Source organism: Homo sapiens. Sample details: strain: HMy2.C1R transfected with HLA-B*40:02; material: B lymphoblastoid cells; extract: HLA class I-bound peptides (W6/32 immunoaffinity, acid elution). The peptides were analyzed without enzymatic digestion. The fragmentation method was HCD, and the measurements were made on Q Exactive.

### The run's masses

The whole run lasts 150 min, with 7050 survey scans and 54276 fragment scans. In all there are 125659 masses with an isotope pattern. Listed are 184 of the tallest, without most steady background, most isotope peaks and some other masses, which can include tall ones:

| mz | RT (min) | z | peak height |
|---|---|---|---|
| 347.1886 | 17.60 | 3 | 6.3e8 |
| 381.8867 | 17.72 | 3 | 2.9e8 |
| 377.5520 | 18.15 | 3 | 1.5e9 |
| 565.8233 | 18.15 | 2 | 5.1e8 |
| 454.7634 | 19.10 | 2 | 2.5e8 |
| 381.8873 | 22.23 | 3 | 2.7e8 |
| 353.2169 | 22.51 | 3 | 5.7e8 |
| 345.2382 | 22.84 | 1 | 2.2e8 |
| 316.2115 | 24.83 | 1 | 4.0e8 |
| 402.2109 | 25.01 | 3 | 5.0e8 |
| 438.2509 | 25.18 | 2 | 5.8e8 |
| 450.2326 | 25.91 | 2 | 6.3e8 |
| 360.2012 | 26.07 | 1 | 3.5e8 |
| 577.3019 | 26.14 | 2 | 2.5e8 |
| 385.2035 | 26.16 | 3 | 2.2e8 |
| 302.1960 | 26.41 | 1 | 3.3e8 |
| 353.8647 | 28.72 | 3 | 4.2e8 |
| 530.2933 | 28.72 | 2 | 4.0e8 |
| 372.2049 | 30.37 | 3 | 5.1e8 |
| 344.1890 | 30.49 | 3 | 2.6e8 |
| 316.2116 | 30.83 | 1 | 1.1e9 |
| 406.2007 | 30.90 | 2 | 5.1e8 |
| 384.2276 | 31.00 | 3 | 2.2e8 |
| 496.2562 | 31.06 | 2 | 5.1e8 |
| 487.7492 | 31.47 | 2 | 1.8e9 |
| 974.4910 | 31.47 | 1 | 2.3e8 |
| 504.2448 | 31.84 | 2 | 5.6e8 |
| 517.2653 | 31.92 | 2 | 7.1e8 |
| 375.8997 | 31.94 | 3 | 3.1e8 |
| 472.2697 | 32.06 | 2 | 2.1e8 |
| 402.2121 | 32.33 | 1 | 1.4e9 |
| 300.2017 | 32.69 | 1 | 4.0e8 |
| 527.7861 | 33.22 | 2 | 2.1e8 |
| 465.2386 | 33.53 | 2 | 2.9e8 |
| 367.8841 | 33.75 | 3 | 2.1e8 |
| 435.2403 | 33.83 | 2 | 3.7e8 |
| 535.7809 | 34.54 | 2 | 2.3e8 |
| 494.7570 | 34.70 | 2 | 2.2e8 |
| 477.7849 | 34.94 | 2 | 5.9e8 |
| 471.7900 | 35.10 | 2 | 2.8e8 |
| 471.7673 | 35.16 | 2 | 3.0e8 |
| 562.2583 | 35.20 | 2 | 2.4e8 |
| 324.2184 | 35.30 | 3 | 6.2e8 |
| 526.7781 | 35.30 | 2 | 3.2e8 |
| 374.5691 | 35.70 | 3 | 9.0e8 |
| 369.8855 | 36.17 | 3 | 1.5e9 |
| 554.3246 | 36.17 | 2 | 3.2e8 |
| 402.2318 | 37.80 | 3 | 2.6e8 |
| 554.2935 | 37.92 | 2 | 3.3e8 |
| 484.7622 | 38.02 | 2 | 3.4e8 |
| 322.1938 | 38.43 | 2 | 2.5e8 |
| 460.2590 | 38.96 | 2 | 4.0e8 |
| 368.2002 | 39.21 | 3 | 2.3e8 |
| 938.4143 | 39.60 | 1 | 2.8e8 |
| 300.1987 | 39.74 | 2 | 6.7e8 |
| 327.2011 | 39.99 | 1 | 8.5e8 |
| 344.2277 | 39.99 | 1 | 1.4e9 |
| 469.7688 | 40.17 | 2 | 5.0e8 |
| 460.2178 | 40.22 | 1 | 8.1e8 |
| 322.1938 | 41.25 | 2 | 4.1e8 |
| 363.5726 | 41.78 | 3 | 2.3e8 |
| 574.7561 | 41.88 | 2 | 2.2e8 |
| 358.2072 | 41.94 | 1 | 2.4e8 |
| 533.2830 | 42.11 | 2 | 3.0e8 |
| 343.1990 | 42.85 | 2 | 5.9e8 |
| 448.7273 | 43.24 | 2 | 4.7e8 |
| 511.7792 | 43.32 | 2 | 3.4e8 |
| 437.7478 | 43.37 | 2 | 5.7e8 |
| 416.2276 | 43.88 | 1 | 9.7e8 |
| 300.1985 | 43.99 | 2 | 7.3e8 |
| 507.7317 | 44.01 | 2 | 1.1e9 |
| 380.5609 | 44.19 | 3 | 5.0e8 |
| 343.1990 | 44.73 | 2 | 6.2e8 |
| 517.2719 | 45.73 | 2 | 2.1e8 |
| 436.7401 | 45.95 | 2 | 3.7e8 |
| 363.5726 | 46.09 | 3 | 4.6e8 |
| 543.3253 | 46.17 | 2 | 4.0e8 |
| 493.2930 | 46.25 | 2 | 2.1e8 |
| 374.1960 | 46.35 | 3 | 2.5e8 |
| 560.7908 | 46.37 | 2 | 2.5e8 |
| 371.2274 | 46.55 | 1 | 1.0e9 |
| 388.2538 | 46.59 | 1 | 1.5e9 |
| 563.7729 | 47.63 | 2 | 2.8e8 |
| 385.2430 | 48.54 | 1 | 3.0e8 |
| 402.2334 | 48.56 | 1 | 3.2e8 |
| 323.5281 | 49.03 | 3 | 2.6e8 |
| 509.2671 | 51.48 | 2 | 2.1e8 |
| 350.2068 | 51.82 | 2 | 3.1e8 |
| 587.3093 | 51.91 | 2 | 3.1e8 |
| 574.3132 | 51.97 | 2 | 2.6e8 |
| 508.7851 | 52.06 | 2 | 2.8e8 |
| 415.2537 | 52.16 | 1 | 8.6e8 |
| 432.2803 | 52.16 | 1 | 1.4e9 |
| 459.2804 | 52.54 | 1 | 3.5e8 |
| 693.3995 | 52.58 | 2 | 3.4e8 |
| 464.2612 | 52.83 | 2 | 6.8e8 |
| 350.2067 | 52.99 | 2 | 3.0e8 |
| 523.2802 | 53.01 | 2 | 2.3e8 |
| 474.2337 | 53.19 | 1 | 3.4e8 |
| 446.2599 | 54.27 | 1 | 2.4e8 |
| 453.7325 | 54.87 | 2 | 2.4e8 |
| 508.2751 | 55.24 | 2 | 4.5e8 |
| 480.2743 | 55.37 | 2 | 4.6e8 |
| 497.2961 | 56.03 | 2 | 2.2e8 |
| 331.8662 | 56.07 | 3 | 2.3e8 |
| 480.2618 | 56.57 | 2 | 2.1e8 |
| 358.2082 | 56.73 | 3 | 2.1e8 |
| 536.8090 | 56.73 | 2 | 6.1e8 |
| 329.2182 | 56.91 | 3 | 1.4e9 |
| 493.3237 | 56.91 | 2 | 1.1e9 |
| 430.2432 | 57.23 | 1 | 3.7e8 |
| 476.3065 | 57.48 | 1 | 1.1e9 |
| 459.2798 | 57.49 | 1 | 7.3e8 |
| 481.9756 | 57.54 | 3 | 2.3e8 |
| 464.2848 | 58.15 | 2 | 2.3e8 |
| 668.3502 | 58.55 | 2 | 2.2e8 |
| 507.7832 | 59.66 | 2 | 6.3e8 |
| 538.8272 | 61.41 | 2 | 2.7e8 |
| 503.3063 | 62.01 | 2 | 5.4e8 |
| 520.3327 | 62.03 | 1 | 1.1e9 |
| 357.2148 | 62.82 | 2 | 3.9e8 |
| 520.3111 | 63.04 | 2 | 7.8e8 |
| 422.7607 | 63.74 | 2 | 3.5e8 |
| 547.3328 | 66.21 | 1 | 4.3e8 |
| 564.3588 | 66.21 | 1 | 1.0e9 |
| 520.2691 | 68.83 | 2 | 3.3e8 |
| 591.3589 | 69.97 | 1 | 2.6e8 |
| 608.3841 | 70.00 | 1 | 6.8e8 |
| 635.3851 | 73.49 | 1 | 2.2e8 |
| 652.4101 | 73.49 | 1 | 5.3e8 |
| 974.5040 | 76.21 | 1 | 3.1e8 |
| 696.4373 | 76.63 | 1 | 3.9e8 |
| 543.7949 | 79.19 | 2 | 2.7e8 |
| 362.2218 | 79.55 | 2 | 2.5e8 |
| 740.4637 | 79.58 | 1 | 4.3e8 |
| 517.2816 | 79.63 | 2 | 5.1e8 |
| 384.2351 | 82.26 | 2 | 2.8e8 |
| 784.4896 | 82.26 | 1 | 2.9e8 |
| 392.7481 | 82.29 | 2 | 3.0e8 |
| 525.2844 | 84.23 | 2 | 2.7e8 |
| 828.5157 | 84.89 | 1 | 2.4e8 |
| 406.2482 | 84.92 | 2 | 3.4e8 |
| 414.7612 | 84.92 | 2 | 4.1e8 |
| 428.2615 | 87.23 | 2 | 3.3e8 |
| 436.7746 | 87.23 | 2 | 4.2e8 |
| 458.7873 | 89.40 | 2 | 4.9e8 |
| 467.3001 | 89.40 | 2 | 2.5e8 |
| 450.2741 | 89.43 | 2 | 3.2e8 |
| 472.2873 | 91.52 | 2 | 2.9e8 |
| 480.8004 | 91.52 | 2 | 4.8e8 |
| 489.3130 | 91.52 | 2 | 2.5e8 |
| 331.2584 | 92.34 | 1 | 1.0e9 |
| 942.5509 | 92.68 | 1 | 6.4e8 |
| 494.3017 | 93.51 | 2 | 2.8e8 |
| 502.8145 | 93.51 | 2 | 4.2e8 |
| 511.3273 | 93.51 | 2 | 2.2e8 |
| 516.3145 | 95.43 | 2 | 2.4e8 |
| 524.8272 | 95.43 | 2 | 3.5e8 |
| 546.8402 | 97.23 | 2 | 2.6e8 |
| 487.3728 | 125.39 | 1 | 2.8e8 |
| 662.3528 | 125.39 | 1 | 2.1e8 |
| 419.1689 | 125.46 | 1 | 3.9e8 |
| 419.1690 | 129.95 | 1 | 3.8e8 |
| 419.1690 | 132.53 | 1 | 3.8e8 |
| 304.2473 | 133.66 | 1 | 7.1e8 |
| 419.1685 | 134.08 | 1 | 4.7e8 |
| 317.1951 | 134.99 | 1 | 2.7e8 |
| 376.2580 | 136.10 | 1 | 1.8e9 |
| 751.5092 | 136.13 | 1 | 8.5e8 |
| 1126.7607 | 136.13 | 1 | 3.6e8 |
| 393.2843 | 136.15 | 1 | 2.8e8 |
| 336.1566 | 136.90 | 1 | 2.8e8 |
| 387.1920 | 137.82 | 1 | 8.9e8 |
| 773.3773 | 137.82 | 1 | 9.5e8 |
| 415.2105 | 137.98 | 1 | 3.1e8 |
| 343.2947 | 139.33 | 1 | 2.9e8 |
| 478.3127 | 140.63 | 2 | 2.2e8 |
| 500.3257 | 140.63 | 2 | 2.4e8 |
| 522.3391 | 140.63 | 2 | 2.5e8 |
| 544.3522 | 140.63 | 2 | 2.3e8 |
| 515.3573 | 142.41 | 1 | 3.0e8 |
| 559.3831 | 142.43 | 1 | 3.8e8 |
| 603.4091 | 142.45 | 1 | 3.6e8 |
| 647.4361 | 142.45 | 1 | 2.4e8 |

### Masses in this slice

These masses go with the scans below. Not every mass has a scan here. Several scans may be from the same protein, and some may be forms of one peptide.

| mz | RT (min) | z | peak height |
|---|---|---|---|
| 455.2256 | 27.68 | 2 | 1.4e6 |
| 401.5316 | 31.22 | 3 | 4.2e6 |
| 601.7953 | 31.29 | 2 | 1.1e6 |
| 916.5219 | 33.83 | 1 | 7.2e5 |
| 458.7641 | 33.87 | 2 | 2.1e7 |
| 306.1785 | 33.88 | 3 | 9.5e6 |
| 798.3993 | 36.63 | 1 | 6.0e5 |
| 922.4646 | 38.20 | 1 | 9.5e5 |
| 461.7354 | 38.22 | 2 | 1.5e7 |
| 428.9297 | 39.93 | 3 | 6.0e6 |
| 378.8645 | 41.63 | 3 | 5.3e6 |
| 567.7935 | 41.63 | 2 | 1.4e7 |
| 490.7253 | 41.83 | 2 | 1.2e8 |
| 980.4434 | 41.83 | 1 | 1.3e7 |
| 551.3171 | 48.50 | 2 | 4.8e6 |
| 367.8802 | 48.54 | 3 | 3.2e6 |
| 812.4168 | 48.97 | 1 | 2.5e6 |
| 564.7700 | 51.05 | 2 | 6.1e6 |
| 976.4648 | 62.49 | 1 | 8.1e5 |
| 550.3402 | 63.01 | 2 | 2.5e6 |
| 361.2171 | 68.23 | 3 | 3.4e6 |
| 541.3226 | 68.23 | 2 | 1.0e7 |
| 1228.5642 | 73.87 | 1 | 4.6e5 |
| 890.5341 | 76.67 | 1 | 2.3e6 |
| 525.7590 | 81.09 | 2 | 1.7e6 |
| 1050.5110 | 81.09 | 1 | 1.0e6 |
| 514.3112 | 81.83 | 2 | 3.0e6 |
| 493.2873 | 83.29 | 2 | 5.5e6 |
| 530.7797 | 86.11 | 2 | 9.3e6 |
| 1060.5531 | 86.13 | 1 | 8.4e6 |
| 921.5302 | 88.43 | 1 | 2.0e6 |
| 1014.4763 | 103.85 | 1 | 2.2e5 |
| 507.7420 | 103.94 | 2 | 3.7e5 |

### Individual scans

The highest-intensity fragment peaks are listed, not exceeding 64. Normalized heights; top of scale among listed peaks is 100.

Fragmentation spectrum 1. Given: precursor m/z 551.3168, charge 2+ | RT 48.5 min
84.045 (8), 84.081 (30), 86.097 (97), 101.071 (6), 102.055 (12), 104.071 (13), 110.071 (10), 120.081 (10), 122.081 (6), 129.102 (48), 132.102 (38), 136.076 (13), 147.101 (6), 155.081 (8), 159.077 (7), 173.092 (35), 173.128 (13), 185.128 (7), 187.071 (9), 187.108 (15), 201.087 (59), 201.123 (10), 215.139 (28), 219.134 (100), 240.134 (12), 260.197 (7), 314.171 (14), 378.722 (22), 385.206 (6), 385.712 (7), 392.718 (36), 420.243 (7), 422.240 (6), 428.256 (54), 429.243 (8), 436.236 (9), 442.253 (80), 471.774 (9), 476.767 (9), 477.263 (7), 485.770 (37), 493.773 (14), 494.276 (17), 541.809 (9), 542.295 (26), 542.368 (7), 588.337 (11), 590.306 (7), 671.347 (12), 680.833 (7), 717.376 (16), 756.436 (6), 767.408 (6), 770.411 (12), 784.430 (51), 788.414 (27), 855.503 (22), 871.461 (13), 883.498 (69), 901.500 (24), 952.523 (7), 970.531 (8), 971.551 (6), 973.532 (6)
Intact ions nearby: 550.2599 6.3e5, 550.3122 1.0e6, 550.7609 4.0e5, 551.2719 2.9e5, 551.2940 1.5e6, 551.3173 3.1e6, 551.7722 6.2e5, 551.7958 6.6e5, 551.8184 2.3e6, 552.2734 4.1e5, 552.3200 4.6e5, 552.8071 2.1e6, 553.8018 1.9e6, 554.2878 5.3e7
Proposed peptide: KEREGALVSL (secure)
Ions assigned: imm(E-H2O) 84.05, imm(K-NH3) 84.08, imm(L/I) 86.10, imm(E) 102.06, y1 132.10, internal-EG-CO 159.08, internal-AL 185.13, internal-EG 187.07, internal-VS 187.11, y2-H2O 201.12, y2 219.13, b2-H2O 240.13, b7^2 392.72, b8^2 442.25, b9-H2O^2 476.77, b9^2 485.77, b6 671.35, a7 756.44, b7-NH3 767.41, b7 784.43, a8 855.50, b8 883.50, b9-H2O 952.52, b9 970.53, y9 973.53

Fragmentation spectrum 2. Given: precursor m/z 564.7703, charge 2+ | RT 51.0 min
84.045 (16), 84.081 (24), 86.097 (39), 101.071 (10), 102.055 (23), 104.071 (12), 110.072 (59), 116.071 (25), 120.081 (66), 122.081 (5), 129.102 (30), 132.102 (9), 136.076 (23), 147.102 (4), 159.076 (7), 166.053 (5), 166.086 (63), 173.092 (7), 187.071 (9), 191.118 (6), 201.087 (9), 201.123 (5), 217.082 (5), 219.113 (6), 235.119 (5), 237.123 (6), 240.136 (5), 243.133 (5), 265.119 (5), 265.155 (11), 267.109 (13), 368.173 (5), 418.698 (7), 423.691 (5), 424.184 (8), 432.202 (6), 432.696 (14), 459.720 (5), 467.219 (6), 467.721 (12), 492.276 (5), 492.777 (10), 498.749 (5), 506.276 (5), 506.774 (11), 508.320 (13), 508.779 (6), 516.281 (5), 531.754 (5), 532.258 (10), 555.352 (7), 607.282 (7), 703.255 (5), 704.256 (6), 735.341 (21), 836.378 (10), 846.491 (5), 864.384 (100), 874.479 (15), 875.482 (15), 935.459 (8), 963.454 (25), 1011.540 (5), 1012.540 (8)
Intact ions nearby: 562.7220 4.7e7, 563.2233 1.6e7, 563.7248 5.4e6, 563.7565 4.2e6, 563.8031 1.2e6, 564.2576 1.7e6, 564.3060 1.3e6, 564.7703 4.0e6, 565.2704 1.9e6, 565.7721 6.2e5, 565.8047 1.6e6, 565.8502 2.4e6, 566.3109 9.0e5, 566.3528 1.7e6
Proposed peptide: AERYSQEVF (secure)
Ions assigned: imm(E-H2O) 84.05, imm(Q) 101.07, imm(E) 102.06, imm(F) 120.08, imm(Y) 136.08, y1 166.09, a2 173.09, b2 201.09, y2 265.16, b6^2 368.17, b7-H2O^2 423.69, b7-NH3^2 424.18, b7^2 432.70, b5 607.28, b6 735.34, b7 864.38, a8 935.46, b8 963.45

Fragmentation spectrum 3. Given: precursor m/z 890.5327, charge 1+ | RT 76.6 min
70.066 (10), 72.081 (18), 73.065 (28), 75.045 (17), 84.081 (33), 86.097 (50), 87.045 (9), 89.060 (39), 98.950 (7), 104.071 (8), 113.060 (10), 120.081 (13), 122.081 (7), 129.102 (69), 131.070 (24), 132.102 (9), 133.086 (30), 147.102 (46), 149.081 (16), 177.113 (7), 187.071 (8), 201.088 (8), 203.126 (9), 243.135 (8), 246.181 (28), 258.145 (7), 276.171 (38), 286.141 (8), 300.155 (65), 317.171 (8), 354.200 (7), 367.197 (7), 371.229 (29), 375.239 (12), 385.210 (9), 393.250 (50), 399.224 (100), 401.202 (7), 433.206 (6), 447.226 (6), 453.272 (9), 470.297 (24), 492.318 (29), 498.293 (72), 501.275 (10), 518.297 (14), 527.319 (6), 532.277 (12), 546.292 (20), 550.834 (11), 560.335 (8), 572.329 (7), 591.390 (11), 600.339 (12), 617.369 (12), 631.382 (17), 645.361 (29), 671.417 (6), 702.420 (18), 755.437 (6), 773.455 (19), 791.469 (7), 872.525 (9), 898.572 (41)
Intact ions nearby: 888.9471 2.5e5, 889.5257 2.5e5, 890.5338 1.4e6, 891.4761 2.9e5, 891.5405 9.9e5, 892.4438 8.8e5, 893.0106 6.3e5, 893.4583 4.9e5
Proposed peptide: GEIVVFKV (favoured); else VAEVVFVK (outside chance)
Different peptides fit this precursor.
Ions assigned, assuming the first: imm(V) 72.08, imm(K-NH3) 84.08, imm(L/I) 86.10, imm(F) 120.08, b2 187.07, y2 246.18, b3 300.16, a4 371.23, y3-H2O 375.24, y3 393.25, b4 399.22, a5 470.30, y4 492.32, b5 498.29, y5 591.39, a6 617.37, b6 645.36, b7 773.46, precursor-H2O 872.53

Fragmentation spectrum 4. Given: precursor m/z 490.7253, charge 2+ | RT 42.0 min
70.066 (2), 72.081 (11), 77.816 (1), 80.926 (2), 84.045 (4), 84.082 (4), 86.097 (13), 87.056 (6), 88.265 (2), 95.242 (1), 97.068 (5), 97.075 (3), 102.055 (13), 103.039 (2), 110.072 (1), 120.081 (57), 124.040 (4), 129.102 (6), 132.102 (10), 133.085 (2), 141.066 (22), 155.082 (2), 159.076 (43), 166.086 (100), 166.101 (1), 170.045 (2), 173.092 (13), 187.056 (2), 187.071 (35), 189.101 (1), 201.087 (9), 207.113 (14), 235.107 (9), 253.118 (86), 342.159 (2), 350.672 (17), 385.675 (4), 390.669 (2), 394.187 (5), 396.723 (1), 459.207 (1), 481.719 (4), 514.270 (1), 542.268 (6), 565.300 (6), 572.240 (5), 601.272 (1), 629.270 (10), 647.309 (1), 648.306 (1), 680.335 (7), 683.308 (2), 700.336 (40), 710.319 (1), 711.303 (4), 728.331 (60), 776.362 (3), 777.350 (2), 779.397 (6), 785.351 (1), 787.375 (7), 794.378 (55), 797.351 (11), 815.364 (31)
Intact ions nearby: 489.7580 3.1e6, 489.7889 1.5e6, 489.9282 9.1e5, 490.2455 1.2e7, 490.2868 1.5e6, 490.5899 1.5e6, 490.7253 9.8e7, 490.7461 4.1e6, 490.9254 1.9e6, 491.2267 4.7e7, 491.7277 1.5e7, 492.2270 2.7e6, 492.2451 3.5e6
Proposed peptide: GENDRGVSF (secure)
Ions assigned: imm(V) 72.08, imm(E-H2O) 84.05, imm(N) 87.06, imm(E) 102.06, imm(F) 120.08, a2 159.08, y1 166.09, b2 187.07, y2-H2O 235.11, y2 253.12, precursor-H2O^2 481.72, b5 572.24, a6 601.27, b6 629.27, y6 680.34, a7 700.34, b7-H2O 710.32, b7-NH3 711.30, b7 728.33, y7-H2O 776.36, y7-NH3 777.35, y7 794.38, b8-H2O 797.35, b8 815.36

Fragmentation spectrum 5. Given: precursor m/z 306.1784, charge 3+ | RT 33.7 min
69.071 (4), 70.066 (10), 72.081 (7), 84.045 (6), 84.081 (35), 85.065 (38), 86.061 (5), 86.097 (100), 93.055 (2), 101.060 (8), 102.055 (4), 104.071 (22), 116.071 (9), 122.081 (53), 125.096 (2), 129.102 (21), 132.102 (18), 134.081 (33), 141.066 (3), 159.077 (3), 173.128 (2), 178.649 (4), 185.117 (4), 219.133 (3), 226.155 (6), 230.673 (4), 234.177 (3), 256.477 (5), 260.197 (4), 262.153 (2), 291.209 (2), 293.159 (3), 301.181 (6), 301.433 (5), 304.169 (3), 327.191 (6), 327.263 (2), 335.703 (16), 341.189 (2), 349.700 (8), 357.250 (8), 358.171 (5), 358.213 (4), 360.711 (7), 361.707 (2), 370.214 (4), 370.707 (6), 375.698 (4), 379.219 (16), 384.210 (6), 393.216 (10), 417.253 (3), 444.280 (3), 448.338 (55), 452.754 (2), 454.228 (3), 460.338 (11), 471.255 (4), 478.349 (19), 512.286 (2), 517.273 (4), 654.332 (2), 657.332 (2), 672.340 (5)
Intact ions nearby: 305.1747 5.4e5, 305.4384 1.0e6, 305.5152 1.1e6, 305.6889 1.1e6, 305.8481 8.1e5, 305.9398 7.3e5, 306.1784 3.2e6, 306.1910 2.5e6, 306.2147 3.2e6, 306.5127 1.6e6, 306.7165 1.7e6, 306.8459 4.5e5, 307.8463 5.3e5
Proposed peptide: KERNGLSL (probable)
Ions assigned: imm(E-H2O) 84.05, imm(K-NH3) 84.08, imm(L/I) 86.10, imm(E) 102.06, y1 132.10, y2 219.13, b5^2 293.16, b6-NH3^2 341.19, b6^2 349.70, b7-H2O^2 384.21, b7^2 393.22

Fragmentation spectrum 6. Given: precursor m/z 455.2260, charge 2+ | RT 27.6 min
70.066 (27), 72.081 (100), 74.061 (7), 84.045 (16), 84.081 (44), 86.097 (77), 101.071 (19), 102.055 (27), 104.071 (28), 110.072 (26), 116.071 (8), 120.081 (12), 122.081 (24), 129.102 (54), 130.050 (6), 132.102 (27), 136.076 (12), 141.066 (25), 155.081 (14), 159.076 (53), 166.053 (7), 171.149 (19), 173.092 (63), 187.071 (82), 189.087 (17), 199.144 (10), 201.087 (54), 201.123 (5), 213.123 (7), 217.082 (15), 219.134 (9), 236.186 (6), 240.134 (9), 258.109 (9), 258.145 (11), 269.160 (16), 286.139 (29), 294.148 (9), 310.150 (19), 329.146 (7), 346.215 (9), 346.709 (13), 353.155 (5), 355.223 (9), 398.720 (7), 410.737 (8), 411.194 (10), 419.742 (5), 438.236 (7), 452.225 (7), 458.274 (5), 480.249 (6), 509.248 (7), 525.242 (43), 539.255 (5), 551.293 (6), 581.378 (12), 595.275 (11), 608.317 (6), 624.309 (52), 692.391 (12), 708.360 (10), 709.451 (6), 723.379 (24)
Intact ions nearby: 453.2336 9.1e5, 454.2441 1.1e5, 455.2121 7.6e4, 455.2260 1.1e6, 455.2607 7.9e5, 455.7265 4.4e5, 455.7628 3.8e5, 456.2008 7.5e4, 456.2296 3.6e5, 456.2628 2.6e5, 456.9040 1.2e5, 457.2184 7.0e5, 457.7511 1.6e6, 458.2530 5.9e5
Proposed peptide: GEVVNTHGP (secure)
Ions assigned: imm(P) 70.07, imm(V) 72.08, imm(T) 74.06, imm(E-H2O) 84.05, imm(E) 102.06, imm(H) 110.07, y1 116.07, y2-H2O 155.08, a2 159.08, internal-VV-CO 171.15, y2 173.09, b2 187.07, internal-VV 199.14, a3 258.15, b3 286.14, y3 310.15, internal-NTH 353.16, internal-VNTH 452.23, y5 525.24, y6 624.31, y7 723.38

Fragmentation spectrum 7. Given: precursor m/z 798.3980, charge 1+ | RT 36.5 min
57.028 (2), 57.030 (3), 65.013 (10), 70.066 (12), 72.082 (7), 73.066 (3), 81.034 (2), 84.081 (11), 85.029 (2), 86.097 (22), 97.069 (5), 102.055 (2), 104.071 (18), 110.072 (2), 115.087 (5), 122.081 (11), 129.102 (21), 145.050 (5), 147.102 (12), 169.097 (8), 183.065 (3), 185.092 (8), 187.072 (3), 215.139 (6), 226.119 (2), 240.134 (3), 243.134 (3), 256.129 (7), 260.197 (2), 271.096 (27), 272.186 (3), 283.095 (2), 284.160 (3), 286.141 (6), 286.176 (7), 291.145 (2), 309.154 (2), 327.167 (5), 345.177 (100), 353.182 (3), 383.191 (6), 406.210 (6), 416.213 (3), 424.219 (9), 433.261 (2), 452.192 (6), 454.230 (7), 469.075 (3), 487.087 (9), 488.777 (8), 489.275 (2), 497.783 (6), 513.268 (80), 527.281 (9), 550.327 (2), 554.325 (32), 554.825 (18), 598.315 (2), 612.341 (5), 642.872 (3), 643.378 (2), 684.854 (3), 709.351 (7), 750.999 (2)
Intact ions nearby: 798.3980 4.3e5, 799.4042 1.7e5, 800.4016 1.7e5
Proposed peptide: GEVPAPSAA (secure)
Ions assigned: imm(P) 70.07, imm(V) 72.08, imm(E) 102.06, internal-PA 169.10, internal-PS 185.09, b2 187.07, internal-APS 256.13, b3 286.14, y4-H2O 327.17, y4 345.18, internal-PAPS 353.18, b4 383.19, y5 416.21, internal-PAPSA 424.22, b5 454.23, y6 513.27, y7 612.34, b8 709.35

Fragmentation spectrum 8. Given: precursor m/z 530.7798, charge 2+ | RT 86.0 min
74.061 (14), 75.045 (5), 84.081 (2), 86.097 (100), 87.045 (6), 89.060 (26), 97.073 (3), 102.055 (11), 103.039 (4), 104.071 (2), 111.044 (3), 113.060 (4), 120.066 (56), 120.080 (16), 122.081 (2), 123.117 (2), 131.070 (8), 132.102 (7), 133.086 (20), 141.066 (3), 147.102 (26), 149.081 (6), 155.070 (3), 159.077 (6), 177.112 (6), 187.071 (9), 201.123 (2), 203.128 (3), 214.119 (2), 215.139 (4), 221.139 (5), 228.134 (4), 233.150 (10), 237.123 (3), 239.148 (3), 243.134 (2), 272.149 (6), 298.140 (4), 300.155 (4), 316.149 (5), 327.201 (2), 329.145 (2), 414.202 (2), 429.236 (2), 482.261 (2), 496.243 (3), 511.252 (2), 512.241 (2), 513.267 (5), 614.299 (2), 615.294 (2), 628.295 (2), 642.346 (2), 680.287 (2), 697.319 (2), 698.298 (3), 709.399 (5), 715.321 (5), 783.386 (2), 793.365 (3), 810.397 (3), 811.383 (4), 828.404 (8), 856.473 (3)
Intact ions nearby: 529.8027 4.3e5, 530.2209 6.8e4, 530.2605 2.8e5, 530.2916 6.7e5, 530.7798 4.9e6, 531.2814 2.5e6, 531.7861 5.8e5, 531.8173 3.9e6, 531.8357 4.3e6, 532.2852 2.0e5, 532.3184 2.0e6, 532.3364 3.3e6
Proposed peptide: GELNVDSLIT (secure)
Ions assigned: imm(T) 74.06, imm(L/I) 86.10, y1-H2O 102.06, y1 120.07, a2 159.08, b2 187.07, internal-SL 201.12, internal-NV 214.12, y2-H2O 215.14, internal-LN 228.13, y2 233.15, internal-EL 243.13, internal-DSL-H2O 298.14, b3 300.16, internal-DSL 316.15, internal-LNV 327.20, internal-NVD 329.15, b4 414.20, internal-DSLI 429.24, b5-NH3 496.24, b5 513.27, b6 628.30, b7-H2O 697.32, b7-NH3 698.30, b7 715.32, b8-H2O 810.40, b8-NH3 811.38, b8 828.40, y8-H2O 856.47

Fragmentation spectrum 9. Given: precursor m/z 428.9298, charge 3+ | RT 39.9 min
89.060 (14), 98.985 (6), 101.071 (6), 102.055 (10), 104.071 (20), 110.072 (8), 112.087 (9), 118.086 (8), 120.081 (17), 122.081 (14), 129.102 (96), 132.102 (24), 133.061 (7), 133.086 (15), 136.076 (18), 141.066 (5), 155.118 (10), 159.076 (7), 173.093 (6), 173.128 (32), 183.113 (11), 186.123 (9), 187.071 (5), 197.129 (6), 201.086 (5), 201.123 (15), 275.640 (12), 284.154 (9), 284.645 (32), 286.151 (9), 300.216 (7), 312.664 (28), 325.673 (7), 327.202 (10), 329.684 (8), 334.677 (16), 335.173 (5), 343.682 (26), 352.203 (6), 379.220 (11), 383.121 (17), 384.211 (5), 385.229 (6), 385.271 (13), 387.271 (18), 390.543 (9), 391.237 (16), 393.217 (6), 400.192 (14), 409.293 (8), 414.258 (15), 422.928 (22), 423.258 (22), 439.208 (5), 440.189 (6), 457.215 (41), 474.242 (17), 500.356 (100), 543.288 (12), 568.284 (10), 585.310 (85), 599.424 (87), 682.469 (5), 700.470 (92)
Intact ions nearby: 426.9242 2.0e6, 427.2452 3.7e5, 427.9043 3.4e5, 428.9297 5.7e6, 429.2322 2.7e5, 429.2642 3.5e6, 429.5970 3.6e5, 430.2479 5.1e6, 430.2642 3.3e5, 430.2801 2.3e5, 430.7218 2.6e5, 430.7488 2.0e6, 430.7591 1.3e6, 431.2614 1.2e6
Proposed peptide: RENGKTVIRVL (secure)
Ions assigned: imm(E) 102.06, imm(R-NH3) 112.09, y1 132.10, internal-TV-CO 173.13, internal-TV-H2O 183.11, internal-GK 186.12, internal-TV 201.12, b5-H2O^2 284.15, b5-NH3^2 284.65, b2 286.15, y5^2 300.22, b6-H2O^2 334.68, b6-NH3^2 335.17, b6^2 343.68, b7-H2O^2 384.21, y3 387.27, b7^2 393.22, b3 400.19, precursor-H2O^3 422.93, precursor-NH3^3 423.26, b4-H2O 439.21, b4-NH3 440.19, b4 457.22, y4 500.36, b5-NH3 568.28, b5 585.31, y5 599.42, y6 700.47

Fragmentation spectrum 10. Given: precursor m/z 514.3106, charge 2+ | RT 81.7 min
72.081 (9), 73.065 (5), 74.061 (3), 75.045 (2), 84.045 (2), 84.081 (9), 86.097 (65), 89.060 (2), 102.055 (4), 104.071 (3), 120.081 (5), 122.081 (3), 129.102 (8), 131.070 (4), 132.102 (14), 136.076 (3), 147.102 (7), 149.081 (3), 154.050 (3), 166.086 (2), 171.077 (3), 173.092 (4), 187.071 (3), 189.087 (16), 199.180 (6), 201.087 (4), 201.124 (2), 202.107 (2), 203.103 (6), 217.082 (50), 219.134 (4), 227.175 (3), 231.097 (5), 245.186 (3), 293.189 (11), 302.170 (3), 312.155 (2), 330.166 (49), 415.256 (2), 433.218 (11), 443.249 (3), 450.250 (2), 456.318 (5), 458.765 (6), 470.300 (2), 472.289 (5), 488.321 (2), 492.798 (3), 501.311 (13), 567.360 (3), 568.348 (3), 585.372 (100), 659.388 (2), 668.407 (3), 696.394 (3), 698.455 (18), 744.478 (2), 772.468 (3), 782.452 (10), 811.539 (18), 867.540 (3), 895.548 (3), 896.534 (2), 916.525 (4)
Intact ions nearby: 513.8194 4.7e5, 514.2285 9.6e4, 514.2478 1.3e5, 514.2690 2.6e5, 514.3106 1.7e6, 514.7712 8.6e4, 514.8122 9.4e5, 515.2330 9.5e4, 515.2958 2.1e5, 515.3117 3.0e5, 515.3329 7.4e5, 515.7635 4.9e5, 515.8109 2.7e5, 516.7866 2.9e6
Proposed peptide: SELLPTVRL (secure)
Ions assigned: imm(V) 72.08, imm(T) 74.06, imm(E-H2O) 84.05, imm(L/I) 86.10, imm(E) 102.06, y1 132.10, a2 189.09, internal-LL-CO 199.18, internal-TV 201.12, b2 217.08, internal-LL 227.18, y5^2 293.19, a3 302.17, b3-H2O 312.16, b3 330.17, a4 415.26, b4 443.25, y4 488.32, y5-H2O 567.36, y5-NH3 568.35, y5 585.37, y6 698.46, y7 811.54

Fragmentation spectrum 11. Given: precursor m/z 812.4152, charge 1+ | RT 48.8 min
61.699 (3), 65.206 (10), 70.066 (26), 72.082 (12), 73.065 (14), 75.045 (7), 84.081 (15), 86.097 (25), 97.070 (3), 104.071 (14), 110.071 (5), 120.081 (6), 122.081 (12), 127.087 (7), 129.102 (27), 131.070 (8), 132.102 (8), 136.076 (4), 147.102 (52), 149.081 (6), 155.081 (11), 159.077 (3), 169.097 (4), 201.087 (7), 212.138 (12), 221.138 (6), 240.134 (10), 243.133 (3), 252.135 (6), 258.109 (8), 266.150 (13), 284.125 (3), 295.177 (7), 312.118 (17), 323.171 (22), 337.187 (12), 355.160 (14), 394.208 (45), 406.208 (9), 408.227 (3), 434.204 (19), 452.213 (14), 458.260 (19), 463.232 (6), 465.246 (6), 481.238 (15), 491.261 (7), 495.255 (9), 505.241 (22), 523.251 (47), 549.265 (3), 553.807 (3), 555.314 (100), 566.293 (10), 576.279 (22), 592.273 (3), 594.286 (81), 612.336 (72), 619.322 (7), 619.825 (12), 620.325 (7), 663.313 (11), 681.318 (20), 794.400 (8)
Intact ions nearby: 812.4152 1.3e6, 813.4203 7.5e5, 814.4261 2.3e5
Proposed peptide: AEGPPAASL (secure)
Ions assigned: imm(P) 70.07, imm(L/I) 86.10, internal-GP-CO 127.09, y1 132.10, internal-GP 155.08, internal-AS 159.08, internal-PA 169.10, b2 201.09, internal-PAA 240.13, internal-GPP 252.14, b3 258.11, internal-PPA 266.15, internal-EGP 284.13, internal-GPPA 323.17, internal-PPAA 337.19, b4 355.16, b5-H2O 434.20, b5 452.21, y5 458.26, a6 495.26, b6-H2O 505.24, b6 523.25, y6 555.31, a7 566.29, b7-H2O 576.28, b7 594.29, y7 612.34, b8-H2O 663.31, b8 681.32, precursor-H2O 794.40

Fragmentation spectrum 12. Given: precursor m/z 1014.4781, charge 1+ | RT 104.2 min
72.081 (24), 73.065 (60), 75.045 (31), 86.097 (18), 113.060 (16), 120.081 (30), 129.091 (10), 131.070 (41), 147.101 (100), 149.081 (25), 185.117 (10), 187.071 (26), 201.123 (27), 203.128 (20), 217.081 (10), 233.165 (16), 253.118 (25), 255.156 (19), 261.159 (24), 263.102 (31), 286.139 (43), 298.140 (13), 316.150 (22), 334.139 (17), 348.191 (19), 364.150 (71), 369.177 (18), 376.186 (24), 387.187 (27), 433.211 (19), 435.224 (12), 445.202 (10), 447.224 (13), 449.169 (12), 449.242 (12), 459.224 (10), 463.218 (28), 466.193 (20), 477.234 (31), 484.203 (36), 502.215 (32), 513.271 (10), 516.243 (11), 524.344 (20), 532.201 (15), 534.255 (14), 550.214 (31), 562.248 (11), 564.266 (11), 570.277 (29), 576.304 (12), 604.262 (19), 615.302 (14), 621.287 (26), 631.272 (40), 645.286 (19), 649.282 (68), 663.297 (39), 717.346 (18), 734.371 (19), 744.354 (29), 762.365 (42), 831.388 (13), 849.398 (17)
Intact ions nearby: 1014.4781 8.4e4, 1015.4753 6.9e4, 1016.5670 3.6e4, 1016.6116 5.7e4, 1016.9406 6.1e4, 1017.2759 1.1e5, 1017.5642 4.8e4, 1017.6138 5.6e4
Proposed peptide: GEVTDFLSF (secure)
Ions assigned: imm(V) 72.08, imm(L/I) 86.10, imm(F) 120.08, b2 187.07, y2 253.12, b3 286.14, internal-VTD-H2O 298.14, internal-VTD 316.15, y3-H2O 348.19, internal-TDF 364.15, b4-H2O 369.18, internal-DFL 376.19, b4 387.19, internal-VTDF 463.22, internal-TDFL 477.23, b5-H2O 484.20, b5 502.22, y4 513.27, a6 621.29, b6-H2O 631.27, b6 649.28, a7 734.37, b7-H2O 744.35, b7 762.37, b8-H2O 831.39, b8 849.40

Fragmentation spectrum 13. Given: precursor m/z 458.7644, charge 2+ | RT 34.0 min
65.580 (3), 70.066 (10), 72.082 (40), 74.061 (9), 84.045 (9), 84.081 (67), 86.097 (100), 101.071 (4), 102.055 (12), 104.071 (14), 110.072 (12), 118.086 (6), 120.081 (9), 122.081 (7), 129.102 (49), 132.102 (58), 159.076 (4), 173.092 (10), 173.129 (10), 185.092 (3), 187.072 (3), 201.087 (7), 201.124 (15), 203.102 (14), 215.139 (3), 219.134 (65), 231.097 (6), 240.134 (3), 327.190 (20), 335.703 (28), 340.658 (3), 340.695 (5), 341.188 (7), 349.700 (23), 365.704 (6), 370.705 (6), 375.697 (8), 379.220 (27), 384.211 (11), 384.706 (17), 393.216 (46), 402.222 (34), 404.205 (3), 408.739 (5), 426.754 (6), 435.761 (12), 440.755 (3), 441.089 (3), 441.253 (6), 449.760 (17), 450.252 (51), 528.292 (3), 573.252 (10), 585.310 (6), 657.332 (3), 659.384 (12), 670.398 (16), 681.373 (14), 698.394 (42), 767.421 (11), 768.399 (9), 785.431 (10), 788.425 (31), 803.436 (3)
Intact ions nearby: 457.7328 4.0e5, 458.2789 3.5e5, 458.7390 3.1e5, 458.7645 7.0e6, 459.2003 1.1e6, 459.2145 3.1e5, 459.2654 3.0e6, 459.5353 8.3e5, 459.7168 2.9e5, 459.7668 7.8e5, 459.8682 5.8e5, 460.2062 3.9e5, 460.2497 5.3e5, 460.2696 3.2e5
The same neutral mass as scan 5, at another charge and at about the same time. The peaks in common include that scan's b6^2, b7^2, y1 and y2.
Proposed peptide: KERNGLSL (secure)
Ions assigned: imm(E-H2O) 84.05, imm(K-NH3) 84.08, imm(L/I) 86.10, imm(E) 102.06, y1 132.10, y2-H2O 201.12, y2 219.13, b2-H2O 240.13, b6-H2O^2 340.70, b6-NH3^2 341.19, b6^2 349.70, b7-H2O^2 384.21, b7-NH3^2 384.71, b7^2 393.22, precursor-H2O^2 449.76, precursor-NH3^2 450.25, b4 528.29, b5 585.31, y6 659.38, a6 670.40, b6-NH3 681.37, b6 698.39, b7-H2O 767.42, b7-NH3 768.40, b7 785.43, y7 788.43

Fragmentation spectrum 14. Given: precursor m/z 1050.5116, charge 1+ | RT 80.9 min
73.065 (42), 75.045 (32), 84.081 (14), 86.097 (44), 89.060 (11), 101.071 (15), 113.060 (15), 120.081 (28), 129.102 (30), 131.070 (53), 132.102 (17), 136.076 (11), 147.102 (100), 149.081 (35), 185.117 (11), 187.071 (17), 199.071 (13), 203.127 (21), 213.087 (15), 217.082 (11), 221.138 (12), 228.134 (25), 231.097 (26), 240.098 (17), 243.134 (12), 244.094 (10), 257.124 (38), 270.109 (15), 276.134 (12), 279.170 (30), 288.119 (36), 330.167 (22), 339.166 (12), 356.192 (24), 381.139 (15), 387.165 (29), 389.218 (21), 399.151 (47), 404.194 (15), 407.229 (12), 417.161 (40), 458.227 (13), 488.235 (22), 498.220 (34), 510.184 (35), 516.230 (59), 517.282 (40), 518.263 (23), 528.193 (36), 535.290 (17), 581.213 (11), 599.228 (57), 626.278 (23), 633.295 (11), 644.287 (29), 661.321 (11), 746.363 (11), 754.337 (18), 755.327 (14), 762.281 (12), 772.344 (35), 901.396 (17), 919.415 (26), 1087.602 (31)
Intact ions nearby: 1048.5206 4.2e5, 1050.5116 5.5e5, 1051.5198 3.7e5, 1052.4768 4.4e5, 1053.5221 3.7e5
Proposed peptide: GETEVQQFL (secure)
Ions assigned: imm(L/I) 86.10, imm(Q) 101.07, imm(F) 120.08, y1 132.10, b2 187.07, y2 279.17, b3 288.12, internal-TEV 330.17, internal-VQQ 356.19, y3-H2O 389.22, b4-H2O 399.15, internal-QQF 404.19, y3 407.23, b4 417.16, internal-TEVQ 458.23, a5 488.24, b5-H2O 498.22, b5 516.23, y4-NH3 518.26, y4 535.29, b6-H2O 626.28, b6 644.29, b7-H2O 754.34, b7-NH3 755.33, b7 772.34, b8 919.42

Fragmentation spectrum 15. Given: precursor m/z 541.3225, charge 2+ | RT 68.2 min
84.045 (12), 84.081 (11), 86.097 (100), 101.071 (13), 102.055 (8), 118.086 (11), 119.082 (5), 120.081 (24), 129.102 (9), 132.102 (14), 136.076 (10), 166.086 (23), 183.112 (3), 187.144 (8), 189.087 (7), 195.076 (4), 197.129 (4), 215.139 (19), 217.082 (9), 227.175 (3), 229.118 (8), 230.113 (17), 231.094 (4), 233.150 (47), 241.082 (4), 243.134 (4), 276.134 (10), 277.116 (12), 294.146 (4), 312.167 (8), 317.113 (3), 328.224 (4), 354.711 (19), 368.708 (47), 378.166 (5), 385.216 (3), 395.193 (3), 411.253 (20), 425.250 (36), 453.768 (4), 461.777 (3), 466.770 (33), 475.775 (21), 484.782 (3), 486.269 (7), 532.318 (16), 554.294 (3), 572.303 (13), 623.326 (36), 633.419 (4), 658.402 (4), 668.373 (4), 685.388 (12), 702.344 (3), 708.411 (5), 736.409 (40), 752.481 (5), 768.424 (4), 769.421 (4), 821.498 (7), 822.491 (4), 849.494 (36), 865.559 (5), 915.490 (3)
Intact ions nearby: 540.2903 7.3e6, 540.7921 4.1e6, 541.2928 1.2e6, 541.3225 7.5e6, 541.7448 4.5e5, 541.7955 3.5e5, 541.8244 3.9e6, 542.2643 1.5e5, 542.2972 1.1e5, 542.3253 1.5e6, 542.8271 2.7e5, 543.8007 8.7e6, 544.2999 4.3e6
Proposed peptide: SEIRHLLTL (secure)
Ions assigned: imm(E-H2O) 84.05, imm(L/I) 86.10, imm(E) 102.06, y1 132.10, a2 189.09, y2-H2O 215.14, b2 217.08, internal-LL 227.18, y2 233.15, internal-EI 243.13, b5^2 312.17, y3-H2O 328.22, b6^2 368.71, b7^2 425.25, b8-H2O^2 466.77, b8^2 475.78, b4 486.27, precursor-H2O^2 532.32, b5 623.33, a6 708.41, b6 736.41, y6 752.48, a7 821.50, b7 849.49, y7 865.56

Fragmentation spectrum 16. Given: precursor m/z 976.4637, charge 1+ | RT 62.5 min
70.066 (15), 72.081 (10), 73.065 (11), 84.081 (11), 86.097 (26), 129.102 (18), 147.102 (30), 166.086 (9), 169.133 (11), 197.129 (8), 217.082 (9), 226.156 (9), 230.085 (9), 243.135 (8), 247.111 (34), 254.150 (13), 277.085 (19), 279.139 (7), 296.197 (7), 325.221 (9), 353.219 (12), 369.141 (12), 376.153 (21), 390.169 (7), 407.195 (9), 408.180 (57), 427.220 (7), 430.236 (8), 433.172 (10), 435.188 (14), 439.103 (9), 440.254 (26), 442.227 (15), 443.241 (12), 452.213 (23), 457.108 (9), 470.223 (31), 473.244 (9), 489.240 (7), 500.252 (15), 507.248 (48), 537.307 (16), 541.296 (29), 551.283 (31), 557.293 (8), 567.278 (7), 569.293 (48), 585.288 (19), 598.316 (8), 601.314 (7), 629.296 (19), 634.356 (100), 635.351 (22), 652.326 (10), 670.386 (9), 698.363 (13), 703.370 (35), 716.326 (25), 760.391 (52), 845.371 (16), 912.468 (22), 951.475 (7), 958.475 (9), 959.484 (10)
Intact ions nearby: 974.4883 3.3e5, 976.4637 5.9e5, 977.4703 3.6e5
Proposed peptide: SEGPVVM(ox)EL (secure)
Ions assigned: imm(P) 70.07, imm(V) 72.08, imm(L/I) 86.10, b2 217.08, y2-H2O 243.14, internal-GPV 254.15, internal-PVV 296.20, internal-GPVV 353.22, internal-VM(ox)E 376.15, y3-H2O 390.17, y3 408.18, a5 442.23, b5-H2O 452.21, b5 470.22, y4-H2O 489.24, y4 507.25, a6 541.30, b6-H2O 551.28, b6 569.29, b7-CH4SO 652.33, y6 703.37, b7 716.33, y7 760.39, b8 845.37, precursor-CH4SO 912.47

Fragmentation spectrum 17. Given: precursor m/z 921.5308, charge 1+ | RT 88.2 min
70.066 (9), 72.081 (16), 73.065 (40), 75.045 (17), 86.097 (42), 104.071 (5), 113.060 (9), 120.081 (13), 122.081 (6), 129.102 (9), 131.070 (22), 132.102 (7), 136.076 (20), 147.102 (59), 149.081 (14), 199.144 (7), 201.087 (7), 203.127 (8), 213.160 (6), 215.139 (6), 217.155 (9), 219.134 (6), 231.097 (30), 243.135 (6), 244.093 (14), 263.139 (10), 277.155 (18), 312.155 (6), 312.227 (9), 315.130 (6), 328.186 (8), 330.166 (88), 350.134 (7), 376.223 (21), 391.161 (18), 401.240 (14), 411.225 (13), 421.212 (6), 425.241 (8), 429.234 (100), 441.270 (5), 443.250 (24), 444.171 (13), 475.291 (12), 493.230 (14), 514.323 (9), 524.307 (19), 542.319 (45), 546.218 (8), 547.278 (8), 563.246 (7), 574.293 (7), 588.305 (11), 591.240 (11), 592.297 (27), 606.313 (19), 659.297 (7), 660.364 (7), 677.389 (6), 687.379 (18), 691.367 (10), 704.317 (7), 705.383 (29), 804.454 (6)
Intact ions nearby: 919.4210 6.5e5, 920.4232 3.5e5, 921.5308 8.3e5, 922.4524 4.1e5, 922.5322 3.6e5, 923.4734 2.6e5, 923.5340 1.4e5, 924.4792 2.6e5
Proposed peptide: TEVVIYVV (secure)
Ions assigned: imm(V) 72.08, imm(L/I) 86.10, imm(Y) 136.08, y2-H2O 199.14, internal-VI 213.16, y2 217.16, b2 231.10, internal-YV 263.14, internal-IY 277.16, internal-VVI 312.23, internal-EVV 328.19, b3 330.17, internal-VIY 376.22, a4 401.24, b4-H2O 411.23, b4 429.23, internal-EVVI 441.27, y4-H2O 475.29, a5 514.32, b5-H2O 524.31, b5 542.32, a6 677.39, b6 705.38, b7 804.45

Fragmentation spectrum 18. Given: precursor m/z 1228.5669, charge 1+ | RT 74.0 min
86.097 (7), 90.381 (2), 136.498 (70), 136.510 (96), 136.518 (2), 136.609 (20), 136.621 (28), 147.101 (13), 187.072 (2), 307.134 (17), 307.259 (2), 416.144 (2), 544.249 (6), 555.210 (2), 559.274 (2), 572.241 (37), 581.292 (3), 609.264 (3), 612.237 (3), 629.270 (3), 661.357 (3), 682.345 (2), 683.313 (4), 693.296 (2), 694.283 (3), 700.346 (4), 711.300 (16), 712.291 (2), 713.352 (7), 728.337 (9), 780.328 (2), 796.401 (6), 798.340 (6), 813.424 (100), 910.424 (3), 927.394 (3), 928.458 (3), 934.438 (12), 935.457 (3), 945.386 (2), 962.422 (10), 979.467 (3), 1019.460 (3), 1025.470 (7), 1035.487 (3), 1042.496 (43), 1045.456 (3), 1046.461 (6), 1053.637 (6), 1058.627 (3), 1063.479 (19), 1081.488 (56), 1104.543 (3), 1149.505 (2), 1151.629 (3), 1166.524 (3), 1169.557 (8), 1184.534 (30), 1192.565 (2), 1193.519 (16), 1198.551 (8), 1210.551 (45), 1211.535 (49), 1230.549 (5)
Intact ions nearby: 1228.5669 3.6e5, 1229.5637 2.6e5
Against scan 4, the neutral mass is about 248.12 Da heavier. Recurring here: scan 4's b2, b5, b6 and b7. Shifted by that mass: that scan's b8 to 1063.48 (b10 here), y6 to 928.46 (y8 here), y7 to 1042.50 (y9 here).
Proposed peptide: GENDRGVSFTF (probable)
Ions assigned: b2 187.07, b4 416.14, a5 544.25, b5-NH3 555.21, b5 572.24, b6-NH3 612.24, b6 629.27, b7-NH3 711.30, b7 728.34, y7-NH3 796.40, b8-NH3 798.34, y7 813.42, y8-H2O 910.42, y8 928.46, a9 934.44, b9 962.42, y9-NH3 1025.47, a10 1035.49, y9 1042.50, b10-H2O 1045.46, b10-NH3 1046.46, b10 1063.48, precursor-H2O 1210.55, precursor-NH3 1211.54

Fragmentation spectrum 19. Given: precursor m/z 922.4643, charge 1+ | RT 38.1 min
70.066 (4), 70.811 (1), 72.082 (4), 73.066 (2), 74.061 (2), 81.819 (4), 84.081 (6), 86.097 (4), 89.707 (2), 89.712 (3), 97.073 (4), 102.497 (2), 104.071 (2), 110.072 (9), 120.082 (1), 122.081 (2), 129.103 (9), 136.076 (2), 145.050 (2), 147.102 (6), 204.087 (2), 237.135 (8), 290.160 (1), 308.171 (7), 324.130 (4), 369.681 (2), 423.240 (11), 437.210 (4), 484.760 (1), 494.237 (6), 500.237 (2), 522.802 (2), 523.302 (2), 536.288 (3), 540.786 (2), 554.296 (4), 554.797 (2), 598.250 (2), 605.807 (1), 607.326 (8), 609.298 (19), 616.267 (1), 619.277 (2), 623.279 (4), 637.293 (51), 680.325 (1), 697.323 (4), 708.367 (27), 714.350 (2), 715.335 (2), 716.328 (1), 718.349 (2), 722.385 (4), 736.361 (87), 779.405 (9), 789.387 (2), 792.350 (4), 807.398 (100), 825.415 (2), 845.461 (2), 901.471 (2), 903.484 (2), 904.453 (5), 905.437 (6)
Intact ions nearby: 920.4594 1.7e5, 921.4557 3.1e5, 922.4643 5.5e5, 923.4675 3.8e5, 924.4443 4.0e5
Proposed peptide: AEIGEHVAP (secure)
Ions assigned: imm(P) 70.07, imm(V) 72.08, imm(L/I) 86.10, imm(H) 110.07, internal-HV 237.14, internal-HVA 308.17, internal-GEH 324.13, internal-IGEH 437.21, b5 500.24, y6 609.30, b6-H2O 619.28, b6 637.29, a7 708.37, b7-H2O 718.35, y7 722.39, b7 736.36, a8 779.41, b8-H2O 789.39, b8 807.40, precursor-H2O 904.45, precursor-NH3 905.44

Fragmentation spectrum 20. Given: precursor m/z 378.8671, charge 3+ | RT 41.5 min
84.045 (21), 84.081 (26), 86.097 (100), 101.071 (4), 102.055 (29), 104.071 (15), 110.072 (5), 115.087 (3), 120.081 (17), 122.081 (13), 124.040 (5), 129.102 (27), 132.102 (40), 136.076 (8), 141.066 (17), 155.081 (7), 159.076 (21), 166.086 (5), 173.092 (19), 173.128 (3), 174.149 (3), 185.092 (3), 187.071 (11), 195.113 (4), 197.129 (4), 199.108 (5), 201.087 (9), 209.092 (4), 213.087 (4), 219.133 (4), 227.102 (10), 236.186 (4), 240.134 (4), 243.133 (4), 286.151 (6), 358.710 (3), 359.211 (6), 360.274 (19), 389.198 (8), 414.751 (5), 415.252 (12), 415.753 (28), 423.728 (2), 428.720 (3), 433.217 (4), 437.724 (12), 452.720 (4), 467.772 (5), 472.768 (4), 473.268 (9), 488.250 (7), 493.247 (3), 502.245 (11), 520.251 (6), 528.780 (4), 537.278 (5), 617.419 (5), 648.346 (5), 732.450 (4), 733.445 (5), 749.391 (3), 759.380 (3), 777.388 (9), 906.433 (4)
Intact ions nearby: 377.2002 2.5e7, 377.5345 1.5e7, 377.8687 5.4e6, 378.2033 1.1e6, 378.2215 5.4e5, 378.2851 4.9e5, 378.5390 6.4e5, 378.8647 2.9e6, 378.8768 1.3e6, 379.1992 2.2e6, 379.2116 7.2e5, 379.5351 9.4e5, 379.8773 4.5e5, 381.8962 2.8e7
Proposed peptide: REFSKEPEL (probable)
Ions assigned: imm(E-H2O) 84.05, imm(K-NH3) 84.08, imm(L/I) 86.10, imm(E) 102.06, imm(F) 120.08, y1 132.10, y2-H2O 243.13, b2 286.15, b6^2 389.20, b7-H2O^2 428.72, b3 433.22, b7^2 437.72, b8^2 502.25, b4 520.25, b5 648.35, a6 749.39, b6-H2O 759.38, b6 777.39

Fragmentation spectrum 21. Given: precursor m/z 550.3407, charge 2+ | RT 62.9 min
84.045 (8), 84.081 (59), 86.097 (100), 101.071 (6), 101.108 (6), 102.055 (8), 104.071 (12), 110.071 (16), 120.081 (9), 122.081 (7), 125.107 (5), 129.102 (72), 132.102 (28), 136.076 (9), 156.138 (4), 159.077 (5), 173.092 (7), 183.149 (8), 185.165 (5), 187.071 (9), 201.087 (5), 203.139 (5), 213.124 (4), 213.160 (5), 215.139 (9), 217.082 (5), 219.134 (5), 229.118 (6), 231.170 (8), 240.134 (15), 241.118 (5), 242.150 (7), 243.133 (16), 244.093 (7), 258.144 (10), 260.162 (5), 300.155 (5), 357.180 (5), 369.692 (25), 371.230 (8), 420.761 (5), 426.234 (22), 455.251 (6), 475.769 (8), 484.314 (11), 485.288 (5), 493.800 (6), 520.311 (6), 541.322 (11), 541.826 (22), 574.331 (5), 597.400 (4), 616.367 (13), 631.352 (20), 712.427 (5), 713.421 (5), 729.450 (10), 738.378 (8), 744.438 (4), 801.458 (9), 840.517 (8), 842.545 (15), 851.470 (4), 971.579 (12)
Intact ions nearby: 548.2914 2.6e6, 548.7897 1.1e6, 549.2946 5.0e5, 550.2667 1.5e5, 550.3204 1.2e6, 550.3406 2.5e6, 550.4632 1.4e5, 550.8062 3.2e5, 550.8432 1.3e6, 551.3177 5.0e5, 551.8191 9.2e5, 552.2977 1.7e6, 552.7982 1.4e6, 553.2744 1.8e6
Proposed peptide: KEIDLLKQL (secure)
Ions assigned: imm(E-H2O) 84.05, imm(K-NH3) 84.08, imm(L/I) 86.10, imm(Q) 101.07, a1 101.11, imm(E) 102.06, y1 132.10, b2-H2O 240.13, b2-NH3 241.12, y2-H2O 242.15, y2-NH3 243.13, b2 258.14, y2 260.16, b3 371.23, b7^2 420.76, y4-NH3 484.31, precursor-NH3^2 541.83, y5-NH3 597.40, b6 712.43, y6 729.45, b7 840.52, y7 842.55, y8 971.58

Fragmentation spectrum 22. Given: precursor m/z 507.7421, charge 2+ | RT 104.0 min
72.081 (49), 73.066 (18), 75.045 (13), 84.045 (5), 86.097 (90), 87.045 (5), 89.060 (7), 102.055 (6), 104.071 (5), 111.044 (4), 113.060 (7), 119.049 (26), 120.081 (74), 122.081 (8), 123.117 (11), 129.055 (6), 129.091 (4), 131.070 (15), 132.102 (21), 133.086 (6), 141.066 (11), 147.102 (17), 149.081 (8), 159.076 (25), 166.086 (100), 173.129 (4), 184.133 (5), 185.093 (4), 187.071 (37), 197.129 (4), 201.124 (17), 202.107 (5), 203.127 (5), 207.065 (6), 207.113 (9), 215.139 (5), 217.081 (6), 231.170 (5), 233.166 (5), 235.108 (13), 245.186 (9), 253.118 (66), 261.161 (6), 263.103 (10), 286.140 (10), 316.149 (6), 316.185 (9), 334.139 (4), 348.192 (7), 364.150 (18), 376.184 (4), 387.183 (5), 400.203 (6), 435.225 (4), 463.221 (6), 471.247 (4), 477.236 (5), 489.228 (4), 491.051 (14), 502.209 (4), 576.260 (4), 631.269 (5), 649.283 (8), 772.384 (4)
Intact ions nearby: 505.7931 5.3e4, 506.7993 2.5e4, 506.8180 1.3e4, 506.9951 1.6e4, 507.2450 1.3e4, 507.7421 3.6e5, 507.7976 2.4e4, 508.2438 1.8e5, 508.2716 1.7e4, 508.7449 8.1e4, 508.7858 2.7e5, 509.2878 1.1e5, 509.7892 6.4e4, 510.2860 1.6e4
The same neutral mass as scan 12, in a different charge state and at about the same time. Recurring here: scan 12's b2, b3, b4, b5, b6 and y2.
Proposed peptide: GEVTDFLSF (secure)
Ions assigned: imm(V) 72.08, imm(E-H2O) 84.05, imm(L/I) 86.10, imm(E) 102.06, imm(F) 120.08, a2 159.08, y1 166.09, internal-VT-CO 173.13, b2 187.07, internal-VT 201.12, internal-TD 217.08, internal-FL-CO 233.17, y2-H2O 235.11, y2 253.12, internal-FL 261.16, internal-DF 263.10, b3 286.14, internal-VTD 316.15, y3-H2O 348.19, internal-TDF 364.15, internal-DFL 376.18, b4 387.18, internal-VTDF 463.22, internal-TDFL 477.24, b5 502.21, b6-H2O 631.27, b6 649.28

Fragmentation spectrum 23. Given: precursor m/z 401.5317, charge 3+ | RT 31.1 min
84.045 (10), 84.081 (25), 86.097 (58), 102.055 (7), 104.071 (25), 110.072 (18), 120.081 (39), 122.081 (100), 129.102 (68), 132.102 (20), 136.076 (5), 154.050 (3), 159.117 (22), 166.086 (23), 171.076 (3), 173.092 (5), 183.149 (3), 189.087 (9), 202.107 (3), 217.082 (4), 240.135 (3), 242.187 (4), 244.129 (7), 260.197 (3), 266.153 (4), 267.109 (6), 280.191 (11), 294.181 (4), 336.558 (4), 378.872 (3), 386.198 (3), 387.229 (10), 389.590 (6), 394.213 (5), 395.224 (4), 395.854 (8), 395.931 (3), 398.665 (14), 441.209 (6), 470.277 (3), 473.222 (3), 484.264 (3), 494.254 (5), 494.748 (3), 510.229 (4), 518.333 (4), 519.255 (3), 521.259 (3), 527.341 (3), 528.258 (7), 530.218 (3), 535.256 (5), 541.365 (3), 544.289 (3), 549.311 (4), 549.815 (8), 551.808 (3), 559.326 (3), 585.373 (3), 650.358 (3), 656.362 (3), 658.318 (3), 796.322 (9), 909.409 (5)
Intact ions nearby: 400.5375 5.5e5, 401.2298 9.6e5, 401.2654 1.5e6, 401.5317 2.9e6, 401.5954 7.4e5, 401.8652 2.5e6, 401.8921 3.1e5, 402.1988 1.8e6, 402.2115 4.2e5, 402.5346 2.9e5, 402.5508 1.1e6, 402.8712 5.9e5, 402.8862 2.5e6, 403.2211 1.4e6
Proposed peptide: HEKDNGDIKF (secure)
Ions assigned: imm(E-H2O) 84.05, imm(K-NH3) 84.08, imm(L/I) 86.10, imm(E) 102.06, imm(H) 110.07, imm(F) 120.08, y1 166.09, b2 267.11, y2 294.18, precursor-NH3^3 395.85, b7^2 398.67, b4 510.23, b9^2 519.26, b7 796.32, b8 909.41

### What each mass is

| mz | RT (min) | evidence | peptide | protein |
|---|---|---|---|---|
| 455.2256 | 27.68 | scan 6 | GEVVNTHGP | NMT1 |
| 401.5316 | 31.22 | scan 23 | HEKDNGDIKF | SEC11C |
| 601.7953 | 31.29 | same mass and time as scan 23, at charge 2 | HEKDNGDIKF | SEC11C |
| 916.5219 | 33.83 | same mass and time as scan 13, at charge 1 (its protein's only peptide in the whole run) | KERNGLSL | H1-5 (rests on one peptide) |
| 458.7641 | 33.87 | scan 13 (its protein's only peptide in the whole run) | KERNGLSL | H1-5 (rests on one peptide) |
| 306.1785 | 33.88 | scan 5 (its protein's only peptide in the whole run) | KERNGLSL | H1-5 (rests on one peptide) |
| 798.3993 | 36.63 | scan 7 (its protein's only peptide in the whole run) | GEVPAPSAA | ZBTB45 (rests on one peptide) |
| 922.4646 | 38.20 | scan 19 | AEIGEHVAP | CAD |
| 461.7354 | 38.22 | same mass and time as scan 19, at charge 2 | AEIGEHVAP | CAD |
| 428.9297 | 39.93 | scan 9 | RENGKTVIRVL | PSMA4 |
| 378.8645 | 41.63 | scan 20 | REFSKEPEL | INCENP |
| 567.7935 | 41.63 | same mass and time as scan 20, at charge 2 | REFSKEPEL | INCENP |
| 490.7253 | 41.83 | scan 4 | GENDRGVSF | PPP1CB (or a close relative) |
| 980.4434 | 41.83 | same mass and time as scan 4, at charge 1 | GENDRGVSF | PPP1CB (or a close relative) |
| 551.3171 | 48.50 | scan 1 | KEREGALVSL | TMCO6 |
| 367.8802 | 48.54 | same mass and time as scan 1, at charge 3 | KEREGALVSL | TMCO6 |
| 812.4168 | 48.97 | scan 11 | AEGPPAASL | ANKRD11 |
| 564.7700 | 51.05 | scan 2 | AERYSQEVF | SIVA1 |
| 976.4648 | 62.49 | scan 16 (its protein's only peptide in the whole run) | SEGPVVM(ox)EL | ZFYVE9 (rests on one peptide) |
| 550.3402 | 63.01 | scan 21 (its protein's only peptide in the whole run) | KEIDLLKQL | NEK7 (rests on one peptide) |
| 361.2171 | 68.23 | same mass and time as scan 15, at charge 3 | SEIRHLLTL | UTP3 |
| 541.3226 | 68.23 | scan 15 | SEIRHLLTL | UTP3 |
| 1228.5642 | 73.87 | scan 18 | GENDRGVSFTF | PPP1CB (or a close relative) |
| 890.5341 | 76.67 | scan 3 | GEIVVFKV (uncertain) | SEC11C, if the peptide is right |
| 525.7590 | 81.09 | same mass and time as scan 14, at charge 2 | GETEVQQFL | TMCO6 |
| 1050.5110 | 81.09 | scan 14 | GETEVQQFL | TMCO6 |
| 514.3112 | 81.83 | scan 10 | SELLPTVRL | CAD |
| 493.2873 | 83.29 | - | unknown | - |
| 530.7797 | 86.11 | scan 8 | GELNVDSLIT | PPP1CB |
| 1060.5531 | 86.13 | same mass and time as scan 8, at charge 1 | GELNVDSLIT | PPP1CB |
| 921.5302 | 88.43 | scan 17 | TEVVIYVV | NUP54 |
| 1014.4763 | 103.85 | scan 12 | GEVTDFLSF | NMT1 |
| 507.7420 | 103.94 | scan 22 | GEVTDFLSF | NMT1 |

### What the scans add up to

- Scans 1 and 14: 2 peptides of Transmembrane and coiled-coil domain-containing protein 6 (TMCO6, Q96DC7). These scans cover residues 63-71 and 81-90 of its 493 residues.
- Scans 4, 8 and 18: 3 peptides of Serine/threonine-protein phosphatase PP1-beta catalytic subunit (PPP1CB, P62140). These scans cover residues 4-13 and 216-226 of its 327 residues. 2 of the peptides could also come from a close relative.
- Scans 6, 12 and 22: 2 peptides of Glycylpeptide N-tetradecanoyltransferase 1 (NMT1, P30419). These scans cover residues 129-137 and 392-400 of its 496 residues.
- Scans 10 and 19: 2 peptides of Multifunctional protein CAD (CAD, P27708). These scans cover residues 523-531 and 1326-1334 of its 2225 residues.